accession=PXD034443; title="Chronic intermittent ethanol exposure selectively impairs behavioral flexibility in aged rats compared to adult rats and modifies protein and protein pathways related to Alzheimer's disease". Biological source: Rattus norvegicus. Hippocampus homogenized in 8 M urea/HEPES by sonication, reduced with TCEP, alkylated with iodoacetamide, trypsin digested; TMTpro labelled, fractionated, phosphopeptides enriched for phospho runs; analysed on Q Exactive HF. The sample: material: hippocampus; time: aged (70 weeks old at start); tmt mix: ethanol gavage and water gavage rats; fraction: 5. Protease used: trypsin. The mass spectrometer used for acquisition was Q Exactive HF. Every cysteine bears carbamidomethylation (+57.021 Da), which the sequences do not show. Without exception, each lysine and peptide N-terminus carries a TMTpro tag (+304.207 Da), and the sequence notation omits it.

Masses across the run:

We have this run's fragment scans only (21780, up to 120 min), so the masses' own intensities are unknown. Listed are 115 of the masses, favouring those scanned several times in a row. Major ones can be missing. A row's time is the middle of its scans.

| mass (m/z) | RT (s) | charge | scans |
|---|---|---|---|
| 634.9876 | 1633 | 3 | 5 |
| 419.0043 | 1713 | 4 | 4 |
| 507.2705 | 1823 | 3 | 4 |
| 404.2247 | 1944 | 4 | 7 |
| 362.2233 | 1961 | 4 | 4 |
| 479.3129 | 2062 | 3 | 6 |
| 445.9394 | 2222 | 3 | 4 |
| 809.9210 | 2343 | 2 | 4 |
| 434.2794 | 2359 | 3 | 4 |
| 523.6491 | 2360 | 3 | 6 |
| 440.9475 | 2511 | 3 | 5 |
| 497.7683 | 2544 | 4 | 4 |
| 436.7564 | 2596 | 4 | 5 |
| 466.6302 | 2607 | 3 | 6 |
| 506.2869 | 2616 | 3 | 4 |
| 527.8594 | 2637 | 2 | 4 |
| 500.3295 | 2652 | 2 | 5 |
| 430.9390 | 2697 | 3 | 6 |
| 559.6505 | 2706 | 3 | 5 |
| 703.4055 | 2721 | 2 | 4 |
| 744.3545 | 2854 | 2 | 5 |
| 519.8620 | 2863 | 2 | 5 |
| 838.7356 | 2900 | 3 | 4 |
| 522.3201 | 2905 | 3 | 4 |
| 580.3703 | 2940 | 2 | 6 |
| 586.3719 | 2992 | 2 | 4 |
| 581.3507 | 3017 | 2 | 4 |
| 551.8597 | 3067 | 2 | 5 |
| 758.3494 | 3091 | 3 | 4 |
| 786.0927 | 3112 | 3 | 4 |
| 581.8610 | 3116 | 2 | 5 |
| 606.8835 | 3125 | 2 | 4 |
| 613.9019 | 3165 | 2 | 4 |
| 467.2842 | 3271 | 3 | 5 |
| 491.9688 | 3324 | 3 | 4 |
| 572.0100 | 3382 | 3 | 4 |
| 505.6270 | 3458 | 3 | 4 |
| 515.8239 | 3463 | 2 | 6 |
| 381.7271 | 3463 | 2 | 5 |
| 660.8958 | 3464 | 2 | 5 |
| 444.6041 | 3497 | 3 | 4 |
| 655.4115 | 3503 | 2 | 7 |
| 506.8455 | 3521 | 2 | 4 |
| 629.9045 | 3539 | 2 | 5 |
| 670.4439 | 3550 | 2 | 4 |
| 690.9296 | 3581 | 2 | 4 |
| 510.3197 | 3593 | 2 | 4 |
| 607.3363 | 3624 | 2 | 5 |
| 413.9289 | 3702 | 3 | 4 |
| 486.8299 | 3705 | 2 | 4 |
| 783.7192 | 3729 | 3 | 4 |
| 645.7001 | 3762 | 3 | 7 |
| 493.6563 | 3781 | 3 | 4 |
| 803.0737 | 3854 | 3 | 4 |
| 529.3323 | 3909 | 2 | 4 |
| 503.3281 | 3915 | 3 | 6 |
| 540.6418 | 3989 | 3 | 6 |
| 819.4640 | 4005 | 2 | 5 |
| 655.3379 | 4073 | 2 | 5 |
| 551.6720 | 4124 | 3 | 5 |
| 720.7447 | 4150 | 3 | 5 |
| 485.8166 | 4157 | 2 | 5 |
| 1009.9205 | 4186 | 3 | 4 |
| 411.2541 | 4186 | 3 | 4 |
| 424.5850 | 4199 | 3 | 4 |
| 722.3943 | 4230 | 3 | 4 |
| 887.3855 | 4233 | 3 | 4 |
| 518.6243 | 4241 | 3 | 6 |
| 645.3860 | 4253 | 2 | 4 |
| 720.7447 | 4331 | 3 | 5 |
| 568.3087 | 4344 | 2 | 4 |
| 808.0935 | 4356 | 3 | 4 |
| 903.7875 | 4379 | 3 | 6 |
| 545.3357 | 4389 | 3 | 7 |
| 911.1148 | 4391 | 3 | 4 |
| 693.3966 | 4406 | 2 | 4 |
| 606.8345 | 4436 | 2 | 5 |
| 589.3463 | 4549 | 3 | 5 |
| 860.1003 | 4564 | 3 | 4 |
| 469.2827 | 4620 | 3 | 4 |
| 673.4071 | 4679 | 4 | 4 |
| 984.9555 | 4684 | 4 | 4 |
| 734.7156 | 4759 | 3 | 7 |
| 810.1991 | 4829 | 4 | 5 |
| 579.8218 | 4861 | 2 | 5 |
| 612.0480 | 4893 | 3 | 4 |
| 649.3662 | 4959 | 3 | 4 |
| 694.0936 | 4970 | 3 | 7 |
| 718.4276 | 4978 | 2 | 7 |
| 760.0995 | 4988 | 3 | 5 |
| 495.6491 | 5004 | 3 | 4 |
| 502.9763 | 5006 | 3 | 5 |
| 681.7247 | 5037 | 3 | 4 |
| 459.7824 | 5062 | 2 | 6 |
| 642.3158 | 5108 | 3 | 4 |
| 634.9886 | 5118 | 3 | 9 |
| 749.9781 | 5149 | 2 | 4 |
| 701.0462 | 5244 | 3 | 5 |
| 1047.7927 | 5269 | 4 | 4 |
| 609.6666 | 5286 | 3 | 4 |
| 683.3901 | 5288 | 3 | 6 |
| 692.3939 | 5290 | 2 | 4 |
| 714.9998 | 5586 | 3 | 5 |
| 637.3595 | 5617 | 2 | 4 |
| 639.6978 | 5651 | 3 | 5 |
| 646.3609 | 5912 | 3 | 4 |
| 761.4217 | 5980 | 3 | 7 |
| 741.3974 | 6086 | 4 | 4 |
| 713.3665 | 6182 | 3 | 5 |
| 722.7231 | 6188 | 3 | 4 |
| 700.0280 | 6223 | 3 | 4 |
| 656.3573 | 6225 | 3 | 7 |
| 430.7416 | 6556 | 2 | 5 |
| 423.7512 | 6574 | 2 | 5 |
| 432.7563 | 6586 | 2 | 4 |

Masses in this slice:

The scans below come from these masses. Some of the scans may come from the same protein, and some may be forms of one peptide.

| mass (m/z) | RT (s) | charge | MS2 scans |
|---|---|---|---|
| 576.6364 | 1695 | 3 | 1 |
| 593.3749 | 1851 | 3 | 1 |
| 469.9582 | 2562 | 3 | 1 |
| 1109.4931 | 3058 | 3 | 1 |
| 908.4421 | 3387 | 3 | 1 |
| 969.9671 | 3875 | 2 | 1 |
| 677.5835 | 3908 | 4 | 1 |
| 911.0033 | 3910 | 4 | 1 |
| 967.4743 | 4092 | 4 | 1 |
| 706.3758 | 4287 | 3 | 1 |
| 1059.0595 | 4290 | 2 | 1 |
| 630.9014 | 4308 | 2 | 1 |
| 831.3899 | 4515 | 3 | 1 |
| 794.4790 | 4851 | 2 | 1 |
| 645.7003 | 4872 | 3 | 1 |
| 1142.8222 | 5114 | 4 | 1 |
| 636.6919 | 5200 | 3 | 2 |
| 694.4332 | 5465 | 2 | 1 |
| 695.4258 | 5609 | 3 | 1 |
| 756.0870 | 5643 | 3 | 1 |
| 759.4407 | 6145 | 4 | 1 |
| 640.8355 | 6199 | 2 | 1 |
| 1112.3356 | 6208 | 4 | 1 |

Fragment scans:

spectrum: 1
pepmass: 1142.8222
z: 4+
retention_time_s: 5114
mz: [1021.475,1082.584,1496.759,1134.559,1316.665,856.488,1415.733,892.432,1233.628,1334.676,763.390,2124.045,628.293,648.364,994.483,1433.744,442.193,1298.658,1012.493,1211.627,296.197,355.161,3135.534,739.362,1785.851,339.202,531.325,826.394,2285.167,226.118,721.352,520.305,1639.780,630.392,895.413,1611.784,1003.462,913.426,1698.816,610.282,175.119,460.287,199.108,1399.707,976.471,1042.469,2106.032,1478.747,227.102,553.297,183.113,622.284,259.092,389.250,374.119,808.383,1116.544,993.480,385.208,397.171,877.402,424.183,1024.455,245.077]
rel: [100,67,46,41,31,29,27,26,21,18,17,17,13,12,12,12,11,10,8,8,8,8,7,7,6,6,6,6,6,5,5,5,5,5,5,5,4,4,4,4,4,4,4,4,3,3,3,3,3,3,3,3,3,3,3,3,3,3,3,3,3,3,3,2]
Leading candidate: SQQDEEIVTVPQESPTVSSVPLQSSDPTSEPEPEVAATLR, almost certain
Source protein: NAC alpha domain containing (Nacad, A0ABK0L8A8)
Ion assignments:
175.119: y1
389.250: y3
460.287: y4
531.325: y5
630.392: y6
856.488: y8
1082.584: y10
1211.627: y11
1298.658: y12
1399.707: y13
1496.759: y14
1611.784: y15
1698.816: y16
1785.851: y17
2124.045: y20
3135.534: y30
520.305: b2
648.364: b3
763.390: b4
892.432: b5
1021.475: b6
1134.559: b7
1233.628: b8
1334.676: b9
1433.744: b10
1478.747: y14-H2O
2106.032: y20-H2O
1003.462: b6-H2O
1116.544: b7-H2O
1316.665: b9-H2O
1415.733: b10-H2O
993.480: a6
199.108: PT internal
226.118: PQ internal
227.102: EP internal
245.077: DE internal
259.092: EE internal
339.202: PLQ internal
355.161: PQE internal
374.119: DEE internal
385.208: SPTV internal
442.193: PQES internal
628.293: PLQSSD internal

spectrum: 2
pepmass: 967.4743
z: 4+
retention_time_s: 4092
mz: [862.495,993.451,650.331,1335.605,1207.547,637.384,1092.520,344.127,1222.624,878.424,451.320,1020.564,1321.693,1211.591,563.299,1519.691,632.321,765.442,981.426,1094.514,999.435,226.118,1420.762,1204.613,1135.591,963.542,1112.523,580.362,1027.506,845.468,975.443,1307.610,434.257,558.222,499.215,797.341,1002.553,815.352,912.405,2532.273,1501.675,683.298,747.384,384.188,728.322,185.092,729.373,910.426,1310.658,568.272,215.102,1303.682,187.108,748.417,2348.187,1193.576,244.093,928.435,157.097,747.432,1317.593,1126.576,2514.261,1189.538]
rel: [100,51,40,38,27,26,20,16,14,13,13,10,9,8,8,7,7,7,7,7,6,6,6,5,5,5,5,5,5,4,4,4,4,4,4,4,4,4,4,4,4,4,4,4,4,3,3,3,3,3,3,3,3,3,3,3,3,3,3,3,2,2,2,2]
Leading candidate: EESPMDVDQPSPSAQDTQSIVVSDGTPQGEK, almost certain
Source protein: E3 ubiquitin-protein ligase HUWE1 (Huwe1, P51593)
Ion assignments:
451.320: y1
580.362: y2
637.384: y3
765.442: y4
862.495: y5
963.542: y6
1020.564: y7
1135.591: y8
1222.624: y9
1321.693: y10
1420.762: y11
2348.187: y20
2532.273: y22
434.257: b1
563.299: b2
650.331: b3
747.384: b4
878.424: b5
993.451: b6
1092.520: b7
1207.547: b8
1335.605: b9
1519.691: b11
747.432: y4-H2O
748.417: y4-NH3
845.468: y5-NH3
1002.553: y7-H2O
1204.613: y9-H2O
1303.682: y10-H2O
2514.261: y22-H2O
632.321: b3-H2O
729.373: b4-H2O
975.443: b6-H2O
1189.538: b8-H2O
1317.593: b9-H2O
1501.675: b11-H2O
1307.610: a9
157.097: SP-CO internal
185.092: SP internal
187.108: VS internal
215.102: DV internal
226.118: QP internal
244.093: DQ internal
344.127: PMD internal
384.188: PSAQ internal
499.215: PSAQD internal
558.222: PMDVD internal
568.272: PSPSAQ internal

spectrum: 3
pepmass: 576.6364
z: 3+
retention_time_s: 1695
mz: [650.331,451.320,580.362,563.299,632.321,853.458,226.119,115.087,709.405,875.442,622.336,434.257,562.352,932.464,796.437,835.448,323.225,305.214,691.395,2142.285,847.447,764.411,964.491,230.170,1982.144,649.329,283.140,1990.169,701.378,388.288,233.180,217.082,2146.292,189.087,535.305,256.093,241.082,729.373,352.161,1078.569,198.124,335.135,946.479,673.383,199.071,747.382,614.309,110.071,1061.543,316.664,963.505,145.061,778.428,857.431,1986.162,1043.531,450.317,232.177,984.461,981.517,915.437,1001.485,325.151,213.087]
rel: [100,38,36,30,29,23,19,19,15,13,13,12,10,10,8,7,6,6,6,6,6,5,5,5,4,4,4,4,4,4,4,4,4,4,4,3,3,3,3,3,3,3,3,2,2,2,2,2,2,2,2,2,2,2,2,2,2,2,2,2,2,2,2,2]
Leading candidate: EESPQGSEEK, almost certain
Source protein: Ankyrin 2 (Ank2, F1M5N3)
Ion assignments:
451.320: y1
580.362: y2
709.405: y3
796.437: y4
853.458: y5
981.517: y6
1078.569: y7
434.257: b1
563.299: b2
650.331: b3
747.382: b4
875.442: b5
932.464: b6
562.352: y2-H2O
691.395: y3-H2O
778.428: y4-H2O
835.448: y5-H2O
963.505: y6-H2O
964.491: y6-NH3
1061.543: y7-NH3
632.321: b3-H2O
729.373: b4-H2O
857.431: b5-H2O
915.437: b6-NH3
1001.485: b7-H2O
535.305: a2
622.336: a3
847.447: a5
145.061: GS internal
189.087: ES-CO internal
198.124: PQ-CO internal
199.071: ES-H2O internal
217.082: ES internal
226.119: PQ internal
283.140: PQG internal
305.214: tag ion

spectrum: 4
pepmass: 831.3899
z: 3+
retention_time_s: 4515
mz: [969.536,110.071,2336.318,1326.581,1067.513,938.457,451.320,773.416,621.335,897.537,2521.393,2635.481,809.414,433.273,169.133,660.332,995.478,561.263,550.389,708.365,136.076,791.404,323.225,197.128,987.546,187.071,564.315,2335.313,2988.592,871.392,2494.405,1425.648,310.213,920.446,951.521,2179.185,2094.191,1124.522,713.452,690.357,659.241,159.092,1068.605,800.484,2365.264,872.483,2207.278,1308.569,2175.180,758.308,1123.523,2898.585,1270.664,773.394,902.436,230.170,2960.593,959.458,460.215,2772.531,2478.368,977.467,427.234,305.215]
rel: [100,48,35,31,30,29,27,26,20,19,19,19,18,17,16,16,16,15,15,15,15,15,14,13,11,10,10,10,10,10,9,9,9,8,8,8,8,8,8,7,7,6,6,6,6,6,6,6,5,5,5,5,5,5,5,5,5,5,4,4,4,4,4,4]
Leading candidate: QMGSTEGESDVPVLVTSES[+79.9663]R, about even; alternatively QMGSTEGESDVPVLVTS[+79.9663]ESR, about even
The peaks do not settle the modification site.
Source protein: Ankyrin 2 (Ank2, F1M5N3)
Ion assignments, taking the likeliest candidate:
659.241: y5
758.308: y6
871.392: y7
1067.513: y9
433.273: b1
564.315: b2
621.335: b3
708.365: b4
809.414: b5
938.457: b6
995.478: b7
1124.522: b8
1326.581: b10
1425.648: b11
460.215: y4-H3PO4
561.263: y5-H3PO4
660.332: y6-H3PO4
773.416: y7-H3PO4
872.483: y8-H3PO4
969.536: y9-H3PO4
1068.605: y10-H3PO4
1270.664: y12-H3PO4
690.357: b4-H2O
791.404: b5-H2O
920.446: b6-H2O
977.467: b7-H2O
1308.569: b10-H2O
169.133: VP-CO internal
187.071: EG internal
197.128: VP internal
310.213: PVL internal
305.215: tag ion

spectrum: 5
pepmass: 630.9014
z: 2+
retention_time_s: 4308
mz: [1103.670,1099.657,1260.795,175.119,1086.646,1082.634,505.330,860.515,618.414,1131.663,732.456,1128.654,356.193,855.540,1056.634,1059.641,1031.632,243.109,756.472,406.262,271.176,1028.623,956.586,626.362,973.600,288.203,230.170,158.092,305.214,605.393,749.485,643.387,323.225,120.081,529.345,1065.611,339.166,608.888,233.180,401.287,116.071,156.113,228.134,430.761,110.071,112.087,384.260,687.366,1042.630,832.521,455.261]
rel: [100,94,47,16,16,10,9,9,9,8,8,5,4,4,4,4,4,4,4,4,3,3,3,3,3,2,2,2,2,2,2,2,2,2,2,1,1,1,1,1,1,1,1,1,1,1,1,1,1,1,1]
Leading candidate: TVLNQILR, almost certain
Source protein: E3 ubiquitin-protein ligase HUWE1 (Huwe1, P51593)
Ion assignments:
175.119: y1
288.203: y2
401.287: y3
529.345: y4
643.387: y5
756.472: y6
855.540: y7
406.262: b1
505.330: b2
618.414: b3
732.456: b4
860.515: b5
973.600: b6
158.092: y1-NH3
271.176: y2-NH3
384.260: y3-NH3
626.362: y5-NH3
832.521: a5
1260.795: p
356.193: LNQ internal
455.261: VLNQ internal
112.087: Imm-R-NH3
305.214: tag ion

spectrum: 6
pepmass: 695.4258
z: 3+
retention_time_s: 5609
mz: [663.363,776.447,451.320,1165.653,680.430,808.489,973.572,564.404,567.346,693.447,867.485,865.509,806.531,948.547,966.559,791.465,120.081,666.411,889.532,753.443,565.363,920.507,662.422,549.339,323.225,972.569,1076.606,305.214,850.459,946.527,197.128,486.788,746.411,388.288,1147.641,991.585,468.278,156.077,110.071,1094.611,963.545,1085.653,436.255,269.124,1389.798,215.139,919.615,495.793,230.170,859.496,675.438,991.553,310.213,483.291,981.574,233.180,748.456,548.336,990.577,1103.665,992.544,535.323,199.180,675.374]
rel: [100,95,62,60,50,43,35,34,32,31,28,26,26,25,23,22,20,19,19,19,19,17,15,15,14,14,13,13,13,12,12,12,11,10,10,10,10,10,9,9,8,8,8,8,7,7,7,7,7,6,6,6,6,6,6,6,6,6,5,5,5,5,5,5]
Leading candidate: YVLQGTQALLELK, almost certain
Source protein: Interleukin-1 receptor accessory protein (Il1rap, Q63621)
Ion assignments:
451.320: y1
564.404: y2
693.447: y3
806.531: y4
919.615: y5
468.278: b1
567.346: b2
680.430: b3
808.489: b4
865.509: b5
966.559: b6
1094.611: b7
1165.653: b8
675.438: y3-H2O
549.339: b2-H2O
662.422: b3-H2O
791.465: b4-NH3
948.547: b6-H2O
1076.606: b7-H2O
1147.641: b8-H2O
305.214: tag ion

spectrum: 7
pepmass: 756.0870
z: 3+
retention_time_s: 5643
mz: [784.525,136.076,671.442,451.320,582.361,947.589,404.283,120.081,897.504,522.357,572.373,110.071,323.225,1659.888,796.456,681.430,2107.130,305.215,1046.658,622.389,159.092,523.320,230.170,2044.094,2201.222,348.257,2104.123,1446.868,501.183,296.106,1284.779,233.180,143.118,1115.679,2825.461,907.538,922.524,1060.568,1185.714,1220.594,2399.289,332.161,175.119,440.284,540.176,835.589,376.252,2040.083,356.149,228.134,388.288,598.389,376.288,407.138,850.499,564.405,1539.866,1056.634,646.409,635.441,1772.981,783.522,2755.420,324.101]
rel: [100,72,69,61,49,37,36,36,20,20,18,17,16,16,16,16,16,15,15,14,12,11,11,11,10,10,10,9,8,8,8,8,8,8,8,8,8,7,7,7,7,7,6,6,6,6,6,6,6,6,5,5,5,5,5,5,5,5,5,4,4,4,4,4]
Leading candidate: VPAVLYVCYTDVMK, almost certain
Source protein: Proteasome assembly chaperone 1 (Psmg1, A6KPT1)
Ion assignments:
451.320: y1
582.361: y2
681.430: y3
796.456: y4
897.504: y5
1060.568: y6
1220.594: y7
404.283: b1
572.373: b3
671.442: b4
784.525: b5
947.589: b6
1046.658: b7
376.288: a1
296.106: CY-CO internal
324.101: CY internal
540.176: CYTD internal
136.076: Imm-Y
305.215: tag ion

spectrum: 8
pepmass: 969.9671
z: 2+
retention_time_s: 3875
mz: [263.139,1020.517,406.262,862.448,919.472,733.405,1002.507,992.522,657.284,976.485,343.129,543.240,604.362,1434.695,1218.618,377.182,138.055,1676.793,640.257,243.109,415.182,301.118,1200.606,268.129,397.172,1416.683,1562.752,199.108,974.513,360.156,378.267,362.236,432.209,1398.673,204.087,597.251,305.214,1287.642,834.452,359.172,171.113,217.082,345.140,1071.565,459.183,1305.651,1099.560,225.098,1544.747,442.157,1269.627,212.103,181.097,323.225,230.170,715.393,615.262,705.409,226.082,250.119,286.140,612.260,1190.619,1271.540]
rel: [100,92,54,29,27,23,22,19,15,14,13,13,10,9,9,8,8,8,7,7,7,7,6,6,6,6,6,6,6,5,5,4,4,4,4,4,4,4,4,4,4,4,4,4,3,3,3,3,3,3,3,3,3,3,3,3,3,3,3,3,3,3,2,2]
Leading candidate: TPTEEGTPTSEQNPF, almost certain
Source protein: Ankyrin 2 (Ank2, F1M5N3)
Ion assignments:
263.139: y2
377.182: y3
406.262: b1
604.362: b3
733.405: b4
862.448: b5
919.472: b6
1020.517: b7
1218.618: b9
1305.651: b10
1434.695: b11
1562.752: b12
1676.793: b13
359.172: y3-H2O
360.156: y3-NH3
715.393: b4-H2O
1002.507: b7-H2O
1099.560: b8-H2O
1200.606: b9-H2O
1287.642: b10-H2O
1416.683: b11-H2O
1544.747: b12-H2O
378.267: a1
705.409: a4
834.452: a5
992.522: a7
1190.619: a9
171.113: PT-CO internal
181.097: PT-H2O internal
199.108: PT internal
212.103: NP internal
217.082: SE internal
243.109: QN internal
268.129: PTS-H2O internal
286.140: PTS internal
345.140: SEQ internal
415.182: PTSE internal
459.183: SEQN internal
543.240: PTSEQ internal
615.262: PTEEGT internal
657.284: PTSEQN internal
305.214: tag ion

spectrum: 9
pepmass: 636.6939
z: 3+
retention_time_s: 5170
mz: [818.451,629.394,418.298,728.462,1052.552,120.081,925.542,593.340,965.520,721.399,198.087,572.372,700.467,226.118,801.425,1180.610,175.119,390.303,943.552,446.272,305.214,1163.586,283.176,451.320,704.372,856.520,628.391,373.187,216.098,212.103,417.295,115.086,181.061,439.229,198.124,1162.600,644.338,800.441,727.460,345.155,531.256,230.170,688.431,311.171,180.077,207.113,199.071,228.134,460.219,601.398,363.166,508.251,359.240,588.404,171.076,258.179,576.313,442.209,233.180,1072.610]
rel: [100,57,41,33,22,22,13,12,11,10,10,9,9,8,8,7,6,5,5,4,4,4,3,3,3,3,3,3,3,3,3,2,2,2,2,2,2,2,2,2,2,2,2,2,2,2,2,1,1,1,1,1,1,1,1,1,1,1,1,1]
Leading candidate: LPGGVQSFPQFSALR, almost certain
Source protein: E3 ubiquitin-protein ligase HUWE1 (Huwe1, P51593)
Ion assignments:
175.119: y1
359.240: y3
446.272: y4
593.340: y5
721.399: y6
818.451: y7
965.520: y8
1052.552: y9
1180.610: y10
418.298: b1
572.372: b3
629.394: b4
728.462: b5
856.520: b6
943.552: b7
576.313: y5-NH3
704.372: y6-NH3
800.441: y7-H2O
801.425: y7-NH3
1162.600: y10-H2O
1163.586: y10-NH3
925.542: b7-H2O
1072.610: b8-H2O
390.303: a1
601.398: a4
700.467: a5
198.087: QS-H2O internal
198.124: PQ-CO internal
212.103: PGG internal
216.098: QS internal
226.118: PQ internal
228.134: VQ internal
311.171: PGGV internal
345.155: QSF-H2O internal
363.166: QSF internal
373.187: FPQ internal
439.229: PGGVQ internal
460.219: QSFP internal
531.256: PQFSA internal
644.338: PQFSAL internal
120.081: Imm-F
305.214: tag ion

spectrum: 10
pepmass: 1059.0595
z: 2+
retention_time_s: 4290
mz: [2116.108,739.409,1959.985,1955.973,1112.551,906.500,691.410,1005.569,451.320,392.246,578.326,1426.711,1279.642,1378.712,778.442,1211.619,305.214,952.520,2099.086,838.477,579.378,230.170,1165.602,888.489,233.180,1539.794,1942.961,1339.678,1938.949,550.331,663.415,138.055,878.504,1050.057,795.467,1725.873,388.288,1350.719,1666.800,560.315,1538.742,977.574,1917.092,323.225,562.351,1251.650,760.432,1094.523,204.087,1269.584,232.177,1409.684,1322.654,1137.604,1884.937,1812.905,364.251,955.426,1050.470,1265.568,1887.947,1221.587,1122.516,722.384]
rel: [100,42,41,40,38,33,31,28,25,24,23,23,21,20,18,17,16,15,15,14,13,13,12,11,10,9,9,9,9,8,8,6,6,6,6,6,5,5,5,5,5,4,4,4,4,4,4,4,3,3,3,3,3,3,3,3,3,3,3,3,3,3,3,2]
Leading candidate: SWLSQVCNVCQK, almost certain
Source protein: Kinase suppressor of ras 1 (Ksr1, A0A8I6AAT0)
Ion assignments:
451.320: y1
579.378: y2
739.409: y3
838.477: y4
952.520: y5
1112.551: y6
1211.619: y7
1339.678: y8
1426.711: y9
1539.794: y10
1725.873: y11
392.246: b1
578.326: b2
691.410: b3
778.442: b4
906.500: b5
1005.569: b6
1165.602: b7
1279.642: b8
1378.712: b9
1538.742: b10
1666.800: b11
562.351: y2-NH3
722.384: y3-NH3
1322.654: y8-NH3
1409.684: y9-NH3
560.315: b2-H2O
760.432: b4-H2O
888.489: b5-H2O
364.251: a1
550.331: a2
663.415: a3
878.504: a5
977.574: a6
1137.604: a7
1251.650: a8
1350.719: a9
1050.057: p-H2O²⁺
305.214: tag ion

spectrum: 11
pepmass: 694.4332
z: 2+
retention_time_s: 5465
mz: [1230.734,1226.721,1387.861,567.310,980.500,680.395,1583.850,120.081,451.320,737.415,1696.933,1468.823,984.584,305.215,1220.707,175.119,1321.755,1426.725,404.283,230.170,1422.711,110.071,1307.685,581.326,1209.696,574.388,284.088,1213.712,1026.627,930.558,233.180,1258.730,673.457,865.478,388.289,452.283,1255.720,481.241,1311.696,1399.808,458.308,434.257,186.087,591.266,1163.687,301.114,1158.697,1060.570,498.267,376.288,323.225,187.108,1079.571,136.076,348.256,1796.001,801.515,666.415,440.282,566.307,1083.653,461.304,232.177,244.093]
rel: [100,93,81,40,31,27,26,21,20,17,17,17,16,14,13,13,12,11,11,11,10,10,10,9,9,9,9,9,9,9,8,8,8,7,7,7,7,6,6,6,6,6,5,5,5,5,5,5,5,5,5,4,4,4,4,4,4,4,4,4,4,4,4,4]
Leading candidate: VGLVQELLGR, highly likely
Source protein: Ankyrin 2 (Ank2, F1M5N3)
Ion assignments:
175.119: y1
458.308: y4
984.584: y9
404.283: b1
461.304: b2
574.388: b3
673.457: b4
801.515: b5
930.558: b6
376.288: a1
1387.861: p
305.215: tag ion

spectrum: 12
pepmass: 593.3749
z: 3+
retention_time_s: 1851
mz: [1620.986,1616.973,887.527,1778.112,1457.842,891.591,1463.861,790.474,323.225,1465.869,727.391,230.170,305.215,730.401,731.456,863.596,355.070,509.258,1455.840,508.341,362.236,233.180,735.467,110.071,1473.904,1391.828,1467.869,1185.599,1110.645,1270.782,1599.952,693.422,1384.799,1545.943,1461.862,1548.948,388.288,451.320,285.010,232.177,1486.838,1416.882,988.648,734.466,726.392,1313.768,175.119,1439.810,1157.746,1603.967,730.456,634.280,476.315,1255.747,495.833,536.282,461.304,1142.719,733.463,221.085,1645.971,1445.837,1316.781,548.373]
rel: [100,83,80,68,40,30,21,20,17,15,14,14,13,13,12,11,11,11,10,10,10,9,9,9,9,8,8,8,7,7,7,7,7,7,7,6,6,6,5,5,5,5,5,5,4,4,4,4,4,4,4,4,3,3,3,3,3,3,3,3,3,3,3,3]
Leading candidate: GPKPPGQGK, almost certain
Source protein: NAC alpha domain containing (Nacad, A0ABK0L8A8)
Ion assignments:
451.320: y1
508.341: y2
693.422: y4
790.474: y5
887.527: y6
1416.882: y8
362.236: b1
891.591: b3
988.648: b4
1142.719: b6
1270.782: b7
863.596: a3
1778.112: p
305.215: tag ion

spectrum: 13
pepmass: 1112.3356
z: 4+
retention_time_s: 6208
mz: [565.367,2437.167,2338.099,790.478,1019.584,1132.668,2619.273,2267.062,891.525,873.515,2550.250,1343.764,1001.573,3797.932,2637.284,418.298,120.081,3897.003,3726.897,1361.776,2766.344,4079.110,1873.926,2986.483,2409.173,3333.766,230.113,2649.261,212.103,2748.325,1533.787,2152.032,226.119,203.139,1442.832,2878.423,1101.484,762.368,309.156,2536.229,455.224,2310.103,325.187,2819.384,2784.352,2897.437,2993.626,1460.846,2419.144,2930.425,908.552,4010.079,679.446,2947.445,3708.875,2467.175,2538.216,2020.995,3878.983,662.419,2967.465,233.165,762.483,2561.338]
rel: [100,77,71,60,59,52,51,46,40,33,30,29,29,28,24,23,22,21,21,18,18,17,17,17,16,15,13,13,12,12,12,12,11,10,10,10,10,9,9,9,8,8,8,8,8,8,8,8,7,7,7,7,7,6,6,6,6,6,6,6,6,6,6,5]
Leading candidate: LFPQTQIQTVPNAGHWVHSDKPQDFMDAVISFLA, almost certain
Source protein: sn-1-specific diacylglycerol lipase ABHD11 (Abhd11, A0A8I6AS56)
Ion assignments:
203.139: y2
2986.483: y24
418.298: b1
565.367: b2
662.419: b3
790.478: b4
891.525: b5
1019.584: b6
1132.668: b7
1361.776: b9
1460.846: b10
2561.338: b20
2993.626: b21
3333.766: b24
3726.897: b27
3797.932: b28
3897.003: b29
4010.079: b30
873.515: b5-H2O
1001.573: b6-H2O
1343.764: b9-H2O
1442.832: b10-H2O
3708.875: b27-H2O
3878.983: b29-H2O
4079.110: b31-H2O
762.483: a4
212.103: PN internal
226.119: PQ internal
230.113: QT internal
455.224: PQTQ internal
120.081: Imm-F

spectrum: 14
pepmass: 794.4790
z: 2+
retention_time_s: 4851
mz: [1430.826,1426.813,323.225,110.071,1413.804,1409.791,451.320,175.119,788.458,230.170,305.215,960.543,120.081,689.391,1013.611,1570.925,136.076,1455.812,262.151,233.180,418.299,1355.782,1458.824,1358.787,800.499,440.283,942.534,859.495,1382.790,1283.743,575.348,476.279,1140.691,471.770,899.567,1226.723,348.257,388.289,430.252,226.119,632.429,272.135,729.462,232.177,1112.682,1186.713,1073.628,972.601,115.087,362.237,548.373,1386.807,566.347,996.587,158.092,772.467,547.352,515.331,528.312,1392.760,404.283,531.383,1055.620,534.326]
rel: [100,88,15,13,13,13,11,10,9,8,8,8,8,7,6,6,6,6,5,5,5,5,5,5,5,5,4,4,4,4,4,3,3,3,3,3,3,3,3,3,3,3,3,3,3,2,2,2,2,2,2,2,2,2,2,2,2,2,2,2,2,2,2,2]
Leading candidate: GNVNVATLLLNR, almost certain
Source protein: Ankyrin 2 (Ank2, F1M5N3)
Ion assignments:
175.119: y1
515.331: y4
729.462: y6
800.499: y7
899.567: y8
1013.611: y9
1112.682: y10
1226.723: y11
362.237: b1
476.279: b2
575.348: b3
689.391: b4
788.458: b5
859.495: b6
960.543: b7
1073.628: b8
1186.713: b9
158.092: y1-NH3
272.135: y2-NH3
996.587: y9-NH3
942.534: b7-H2O
1055.620: b8-H2O
547.352: a3
305.215: tag ion

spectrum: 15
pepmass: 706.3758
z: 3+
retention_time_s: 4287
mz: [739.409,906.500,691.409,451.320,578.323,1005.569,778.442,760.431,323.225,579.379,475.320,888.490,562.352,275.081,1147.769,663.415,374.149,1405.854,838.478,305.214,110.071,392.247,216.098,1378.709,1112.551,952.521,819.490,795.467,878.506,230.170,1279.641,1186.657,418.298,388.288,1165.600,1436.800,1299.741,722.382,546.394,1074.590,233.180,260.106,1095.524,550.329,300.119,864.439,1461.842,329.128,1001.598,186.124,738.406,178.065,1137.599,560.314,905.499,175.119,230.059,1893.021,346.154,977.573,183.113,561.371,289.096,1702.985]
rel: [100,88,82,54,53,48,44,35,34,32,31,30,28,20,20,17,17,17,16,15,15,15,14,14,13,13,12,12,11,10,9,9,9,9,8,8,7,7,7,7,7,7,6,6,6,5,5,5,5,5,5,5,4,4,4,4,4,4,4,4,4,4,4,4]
Same neutral mass as scan 10, at another charge and at about the same time. The peaks in common include scan 10's b8, b9, y1, y2, y3, y4, y5 and y6.
Leading candidate: SWLSQVCNVCQK, almost certain
Source protein: Kinase suppressor of ras 1 (Ksr1, A0A8I6AAT0)
Ion assignments:
451.320: y1
579.379: y2
739.409: y3
838.478: y4
952.521: y5
1112.551: y6
392.247: b1
578.323: b2
691.409: b3
778.442: b4
906.500: b5
1005.569: b6
1165.600: b7
1279.641: b8
1378.709: b9
561.371: y2-H2O
562.352: y2-NH3
722.382: y3-NH3
1095.524: y6-NH3
560.314: b2-H2O
760.431: b4-H2O
888.490: b5-H2O
550.329: a2
663.415: a3
878.506: a5
977.573: a6
1137.599: a7
216.098: SQ internal
260.106: VC internal
275.081: CN internal
289.096: CQ internal
374.149: VCN internal
305.214: tag ion

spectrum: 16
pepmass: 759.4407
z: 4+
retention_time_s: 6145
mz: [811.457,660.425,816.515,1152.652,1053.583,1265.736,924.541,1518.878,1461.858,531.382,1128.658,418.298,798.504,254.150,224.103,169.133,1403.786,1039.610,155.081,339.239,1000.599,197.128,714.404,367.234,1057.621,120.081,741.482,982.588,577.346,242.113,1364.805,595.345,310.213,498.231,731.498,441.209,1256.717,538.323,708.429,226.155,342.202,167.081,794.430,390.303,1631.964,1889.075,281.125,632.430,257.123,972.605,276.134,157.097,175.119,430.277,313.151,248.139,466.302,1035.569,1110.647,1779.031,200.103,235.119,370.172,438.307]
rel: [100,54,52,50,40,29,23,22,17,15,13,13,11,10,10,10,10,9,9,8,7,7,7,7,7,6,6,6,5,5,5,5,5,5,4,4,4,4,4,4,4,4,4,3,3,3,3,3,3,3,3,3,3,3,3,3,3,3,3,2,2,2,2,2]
Leading candidate: LIEVGPSGAQFLGPVIVEIPHFAALR, almost certain
Source protein: Ankyrin 2 (Ank2, F1M5N3)
Ion assignments:
175.119: y1
430.277: y4
577.346: y5
714.404: y6
811.457: y7
924.541: y8
1053.583: y9
1152.652: y10
1265.736: y11
1364.805: y12
1461.858: y13
1518.878: y14
1631.964: y15
1779.031: y16
418.298: b1
531.382: b2
660.425: b3
816.515: b5
1000.599: b7
1057.621: b8
1128.658: b9
1256.717: b10
1403.786: b11
794.430: y7-NH3
1035.569: y9-H2O
1889.075: y17-H2O
741.482: b4-H2O
798.504: b5-H2O
982.588: b7-H2O
1039.610: b8-H2O
1110.647: b9-H2O
390.303: a1
632.430: a3
972.605: a7
155.081: GP internal
157.097: VG internal
169.133: PV-CO internal
197.128: PV internal
200.103: AQ internal
224.103: GPS-H2O internal
235.119: PH internal
242.113: GPS internal
248.139: QF-CO internal
254.150: VGP internal
257.123: GAQ internal
276.134: QF internal
310.213: PVI internal
313.151: PSGA internal
342.202: IEV internal
367.234: LGPV internal
441.209: PSGAQ internal
538.323: PVIVE internal
120.081: Imm-F

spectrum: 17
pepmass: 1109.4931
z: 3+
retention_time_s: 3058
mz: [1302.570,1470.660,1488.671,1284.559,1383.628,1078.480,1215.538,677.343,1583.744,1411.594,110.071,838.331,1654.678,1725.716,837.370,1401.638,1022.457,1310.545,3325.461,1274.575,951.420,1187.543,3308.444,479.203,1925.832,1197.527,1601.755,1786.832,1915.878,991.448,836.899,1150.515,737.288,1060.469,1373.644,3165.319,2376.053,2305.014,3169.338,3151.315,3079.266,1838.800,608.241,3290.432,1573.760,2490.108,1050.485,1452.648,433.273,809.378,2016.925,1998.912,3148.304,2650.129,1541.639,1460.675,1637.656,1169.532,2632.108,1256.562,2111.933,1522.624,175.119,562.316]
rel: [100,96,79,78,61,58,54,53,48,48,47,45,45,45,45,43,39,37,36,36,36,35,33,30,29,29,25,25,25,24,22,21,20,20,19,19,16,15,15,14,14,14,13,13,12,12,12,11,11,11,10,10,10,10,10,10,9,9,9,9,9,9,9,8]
Leading candidate: QEDCPGSHSVSLANETCQALTEEGSCR, almost certain
Source protein: Ankyrin 2 (Ank2, F1M5N3)
Ion assignments:
175.119: y1
479.203: y4
608.241: y5
737.288: y6
838.331: y7
951.420: y8
1022.457: y9
1150.515: y10
1310.545: y11
1411.594: y12
1654.678: y14
1725.716: y15
1838.800: y16
1925.832: y17
2111.933: y19
2490.108: y23
2650.129: y24
433.273: b1
562.316: b2
677.343: b3
837.370: b4
991.448: b6
1078.480: b7
1215.538: b8
1302.570: b9
1401.638: b10
1488.671: b11
1601.755: b12
836.899: b13²⁺
1786.832: b14
1915.878: b15
2016.925: b16
2305.014: b18
2376.053: b19
1522.624: y13-H2O
1637.656: y14-NH3
2632.108: y24-H2O
1060.469: b7-H2O
1197.527: b8-H2O
1284.559: b9-H2O
1383.628: b10-H2O
1470.660: b11-H2O
1583.744: b12-H2O
1998.912: b16-H2O
809.378: a4
1050.485: a7
1187.543: a8
1274.575: a9
1373.644: a10
1460.675: a11
1573.760: a12
110.071: Imm-H

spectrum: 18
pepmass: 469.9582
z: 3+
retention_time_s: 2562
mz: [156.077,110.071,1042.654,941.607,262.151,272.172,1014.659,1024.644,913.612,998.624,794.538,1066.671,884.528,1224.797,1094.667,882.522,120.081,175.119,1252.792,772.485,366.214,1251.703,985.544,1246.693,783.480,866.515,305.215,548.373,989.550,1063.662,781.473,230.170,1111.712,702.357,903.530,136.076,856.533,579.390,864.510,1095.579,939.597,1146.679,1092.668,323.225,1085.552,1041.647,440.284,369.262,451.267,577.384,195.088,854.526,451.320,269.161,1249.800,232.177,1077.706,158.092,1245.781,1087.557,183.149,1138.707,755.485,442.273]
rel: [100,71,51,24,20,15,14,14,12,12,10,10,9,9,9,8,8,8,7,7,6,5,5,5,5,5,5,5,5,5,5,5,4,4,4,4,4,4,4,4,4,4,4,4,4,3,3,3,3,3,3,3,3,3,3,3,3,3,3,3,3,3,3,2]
Leading candidate: KGFTPLH, almost certain
Source protein: Ankyrin 2 (Ank2, F1M5N3)
Ion assignments:
156.077: y1
269.161: y2
366.214: y3
369.262: b1²⁺
794.538: b2
941.607: b3
1042.654: b4
1252.792: b6
1024.644: b4-H2O
913.612: a3
1014.659: a4
1224.797: a6
110.071: Imm-H
120.081: Imm-F
305.215: tag ion

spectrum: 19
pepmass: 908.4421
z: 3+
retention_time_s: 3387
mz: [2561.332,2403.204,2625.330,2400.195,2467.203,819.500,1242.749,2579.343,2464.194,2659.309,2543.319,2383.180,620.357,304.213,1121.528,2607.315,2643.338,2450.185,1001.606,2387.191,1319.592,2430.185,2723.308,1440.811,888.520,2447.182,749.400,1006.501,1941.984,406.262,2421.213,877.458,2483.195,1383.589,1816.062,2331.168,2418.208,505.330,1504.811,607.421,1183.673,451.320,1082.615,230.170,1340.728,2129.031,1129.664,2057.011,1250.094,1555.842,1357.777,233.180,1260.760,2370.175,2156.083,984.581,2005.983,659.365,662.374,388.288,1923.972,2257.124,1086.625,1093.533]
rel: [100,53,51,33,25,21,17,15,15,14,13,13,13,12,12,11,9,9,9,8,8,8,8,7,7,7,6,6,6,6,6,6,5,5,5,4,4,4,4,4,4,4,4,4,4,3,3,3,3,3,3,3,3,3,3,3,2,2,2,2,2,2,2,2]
Leading candidate: TVDEQEDM[+15.9949]DLQIS[+79.9663]PDRK, almost certain
Source protein: Ankyrin 2 (Ank2, F1M5N3)
Ion assignments:
451.320: y1
607.421: y2
304.213: y2²⁺
819.500: y4
1340.728: y8
406.262: b1
505.330: b2
620.357: b3
749.400: b4
877.458: b5
1006.501: b6
1121.528: b7
1383.589: b9
888.520: y5-H3PO4
1001.606: y6-H3PO4
1129.664: y7-H3PO4
1242.749: y8-H3PO4
1357.777: y9-H3PO4
1504.811: y10-H3PO4
2005.983: y14-H3PO4
1319.592: b9-CH4SO
1093.533: a7
2723.308: p

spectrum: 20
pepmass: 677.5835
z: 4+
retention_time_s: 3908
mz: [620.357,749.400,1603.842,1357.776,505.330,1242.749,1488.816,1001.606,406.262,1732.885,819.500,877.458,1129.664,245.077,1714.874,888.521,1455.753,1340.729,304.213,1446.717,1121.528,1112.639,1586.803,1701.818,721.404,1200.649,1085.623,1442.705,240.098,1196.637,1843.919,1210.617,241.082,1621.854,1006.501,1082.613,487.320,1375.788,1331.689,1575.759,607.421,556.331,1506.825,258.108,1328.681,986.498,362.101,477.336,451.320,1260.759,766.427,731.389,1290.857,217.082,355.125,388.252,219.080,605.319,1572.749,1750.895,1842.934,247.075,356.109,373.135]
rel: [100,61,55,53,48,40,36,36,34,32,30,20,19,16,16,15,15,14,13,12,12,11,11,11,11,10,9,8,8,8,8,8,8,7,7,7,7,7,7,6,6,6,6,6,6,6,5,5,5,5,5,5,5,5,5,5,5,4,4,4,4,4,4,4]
Relative to scan 19, the neutral mass is about 16.00 Da lighter. Shared peaks include scan 19's b5, b6, b7, y1, y2, y2²⁺, y4 and y8.
Leading candidate: TVDEQEDMDLQIS[+79.9663]PDRK, almost certain
Source protein: Ankyrin 2 (Ank2, F1M5N3)
Ion assignments:
451.320: y1
607.421: y2
304.213: y2²⁺
819.500: y4
986.498: y5
1340.729: y8
1455.753: y9
1586.803: y10
1701.818: y11
406.262: b1
505.330: b2
620.357: b3
749.400: b4
877.458: b5
1006.501: b6
1121.528: b7
888.521: y5-H3PO4
1001.606: y6-H3PO4
1129.664: y7-H3PO4
1210.617: y7-NH3
605.319: y7-H2O²⁺
1242.749: y8-H3PO4
1357.776: y9-H3PO4
1488.816: y10-H3PO4
1603.842: y11-H3PO4
1732.885: y12-H3PO4
487.320: b2-H2O
731.389: b4-H2O
477.336: a2
721.404: a4
217.082: DE-CO internal
219.080: DM-CO internal
240.098: EQ-H2O internal
245.077: DE internal
247.075: DM internal
258.108: EQ internal
355.125: DEQ-H2O internal
362.101: DMD internal
373.135: DEQ internal

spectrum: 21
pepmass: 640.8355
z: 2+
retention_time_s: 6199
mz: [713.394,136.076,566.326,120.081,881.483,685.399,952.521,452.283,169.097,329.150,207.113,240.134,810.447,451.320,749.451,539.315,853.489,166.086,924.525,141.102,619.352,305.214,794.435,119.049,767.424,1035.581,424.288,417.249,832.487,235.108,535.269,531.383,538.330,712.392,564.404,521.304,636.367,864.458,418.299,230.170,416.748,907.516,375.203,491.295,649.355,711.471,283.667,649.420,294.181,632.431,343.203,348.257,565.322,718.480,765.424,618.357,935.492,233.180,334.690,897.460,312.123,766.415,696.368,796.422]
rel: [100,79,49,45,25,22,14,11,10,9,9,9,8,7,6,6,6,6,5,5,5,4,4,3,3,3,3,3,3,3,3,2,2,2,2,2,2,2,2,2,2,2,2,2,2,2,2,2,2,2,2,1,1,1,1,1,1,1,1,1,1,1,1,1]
Leading candidate: FNFPAAYF, almost certain
Source protein: Kinase suppressor of ras 1 (Ksr1, A0A8I6AAT0)
Ion assignments:
166.086: y1
329.150: y2
452.283: b1
566.326: b2
713.394: b3
810.447: b4
881.483: b5
952.521: b6
696.368: b3-NH3
864.458: b5-NH3
935.492: b6-NH3
424.288: a1
538.330: a2
685.399: a3
853.489: a5
924.525: a6
141.102: PA-CO internal
169.097: PA internal
207.113: AY-CO internal
235.108: AY internal
240.134: PAA internal
120.081: Imm-F
136.076: Imm-Y
305.214: tag ion

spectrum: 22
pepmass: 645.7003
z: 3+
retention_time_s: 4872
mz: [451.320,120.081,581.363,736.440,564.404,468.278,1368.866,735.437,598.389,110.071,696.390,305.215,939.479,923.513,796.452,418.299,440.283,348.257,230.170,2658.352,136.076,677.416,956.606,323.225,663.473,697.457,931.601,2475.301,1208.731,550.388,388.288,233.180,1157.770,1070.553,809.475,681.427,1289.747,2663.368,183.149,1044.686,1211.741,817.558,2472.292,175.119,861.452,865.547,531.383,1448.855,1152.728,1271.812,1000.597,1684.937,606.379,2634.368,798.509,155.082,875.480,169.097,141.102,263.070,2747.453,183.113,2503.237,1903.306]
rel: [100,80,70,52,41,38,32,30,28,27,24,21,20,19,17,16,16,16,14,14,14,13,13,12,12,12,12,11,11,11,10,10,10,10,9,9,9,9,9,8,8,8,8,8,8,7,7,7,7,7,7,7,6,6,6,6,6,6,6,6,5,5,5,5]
Leading candidate: LYDLNM[+15.9949]PAFVK, almost certain
Source protein: Cytoplasmic protein (Nck1, A0A9K3Y859)
Ion assignments:
451.320: y1
550.388: y2
697.457: y3
865.547: y5
418.299: b1
581.363: b2
696.390: b3
809.475: b4
923.513: b5
1070.553: b6
120.081: Imm-F
136.076: Imm-Y
305.215: tag ion

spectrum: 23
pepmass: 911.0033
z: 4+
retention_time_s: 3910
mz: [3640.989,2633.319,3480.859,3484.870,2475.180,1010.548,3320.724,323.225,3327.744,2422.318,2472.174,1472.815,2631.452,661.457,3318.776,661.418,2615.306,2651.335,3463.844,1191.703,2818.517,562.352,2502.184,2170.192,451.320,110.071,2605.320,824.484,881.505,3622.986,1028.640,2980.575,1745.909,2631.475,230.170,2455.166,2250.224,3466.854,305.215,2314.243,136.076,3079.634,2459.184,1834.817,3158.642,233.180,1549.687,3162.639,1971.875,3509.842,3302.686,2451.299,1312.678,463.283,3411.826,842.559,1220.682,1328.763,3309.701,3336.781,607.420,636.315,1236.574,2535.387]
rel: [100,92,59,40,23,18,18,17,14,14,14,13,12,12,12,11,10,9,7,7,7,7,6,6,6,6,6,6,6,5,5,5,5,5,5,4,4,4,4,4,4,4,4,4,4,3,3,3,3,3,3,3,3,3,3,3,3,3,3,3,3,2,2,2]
Leading candidate: unassigned

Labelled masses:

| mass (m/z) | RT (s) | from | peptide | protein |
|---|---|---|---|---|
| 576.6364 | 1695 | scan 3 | EESPQGSEEK | Ank2 |
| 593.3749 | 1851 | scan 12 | GPKPPGQGK | Nacad |
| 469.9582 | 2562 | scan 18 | KGFTPLH | Ank2 |
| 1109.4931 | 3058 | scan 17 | QEDCPGSHSVSLANETCQALTEEGSCR | Ank2 |
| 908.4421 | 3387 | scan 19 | TVDEQEDM[+15.9949]DLQIS[+79.9663]PDRK | Ank2 |
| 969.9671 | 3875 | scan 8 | TPTEEGTPTSEQNPF | Ank2 |
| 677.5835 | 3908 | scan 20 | TVDEQEDMDLQIS[+79.9663]PDRK | Ank2 |
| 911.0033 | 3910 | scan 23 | unknown | - |
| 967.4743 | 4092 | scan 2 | EESPMDVDQPSPSAQDTQSIVVSDGTPQGEK | Huwe1 |
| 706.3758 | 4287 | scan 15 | SWLSQVCNVCQK | Ksr1 |
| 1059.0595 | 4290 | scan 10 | SWLSQVCNVCQK | Ksr1 |
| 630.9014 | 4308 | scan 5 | TVLNQILR | Huwe1 |
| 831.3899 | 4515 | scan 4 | QMGSTEGESDVPVLVTSES[+79.9663]R (site uncertain) | Ank2 |
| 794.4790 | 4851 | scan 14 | GNVNVATLLLNR | Ank2 |
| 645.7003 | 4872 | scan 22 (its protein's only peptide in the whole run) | LYDLNM[+15.9949]PAFVK | Nck1 (rests on one peptide) |
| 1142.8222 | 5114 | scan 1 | SQQDEEIVTVPQESPTVSSVPLQSSDPTSEPEPEVAATLR | Nacad |
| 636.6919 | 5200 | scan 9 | LPGGVQSFPQFSALR | Huwe1 |
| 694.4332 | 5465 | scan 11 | VGLVQELLGR | Ank2 |
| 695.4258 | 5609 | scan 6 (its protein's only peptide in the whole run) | YVLQGTQALLELK | Il1rap (rests on one peptide) |
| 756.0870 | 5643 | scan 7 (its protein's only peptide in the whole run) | VPAVLYVCYTDVMK | Psmg1 (rests on one peptide) |
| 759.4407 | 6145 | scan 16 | LIEVGPSGAQFLGPVIVEIPHFAALR | Ank2 |
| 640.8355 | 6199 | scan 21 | FNFPAAYF | Ksr1 |
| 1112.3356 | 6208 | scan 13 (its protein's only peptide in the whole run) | LFPQTQIQTVPNAGHWVHSDKPQDFMDAVISFLA | Abhd11 (rests on one peptide) |

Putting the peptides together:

- Scans 1 and 12: 2 peptides of NAC alpha domain containing (Nacad, A0ABK0L8A8). These scans cover residues 870-909 and 1198-1206 of its 1670 residues.
- Scans 2, 5 and 9: 3 peptides of E3 ubiquitin-protein ligase HUWE1 (Huwe1, P51593). These scans cover residues 1302-1316, 3885-3915 and 4044-4051 of its 4454 residues.
- Scans 3, 4, 8, 11, 14, 16, 17, 18, 19 and 20: 9 peptides of Ankyrin 2 (Ank2, F1M5N3). These scans cover residues 73-82, 240-251, 558-564, 1026-1051, 1679-1688, 2080-2096, 2284-2310, 2599-2618 and 3046-3060 of its 4017 residues.
- Scans 10, 15 and 21: 2 peptides of Kinase suppressor of ras 1 (Ksr1, A0A8I6AAT0). These scans cover residues 342-353 and 473-480 of its 915 residues.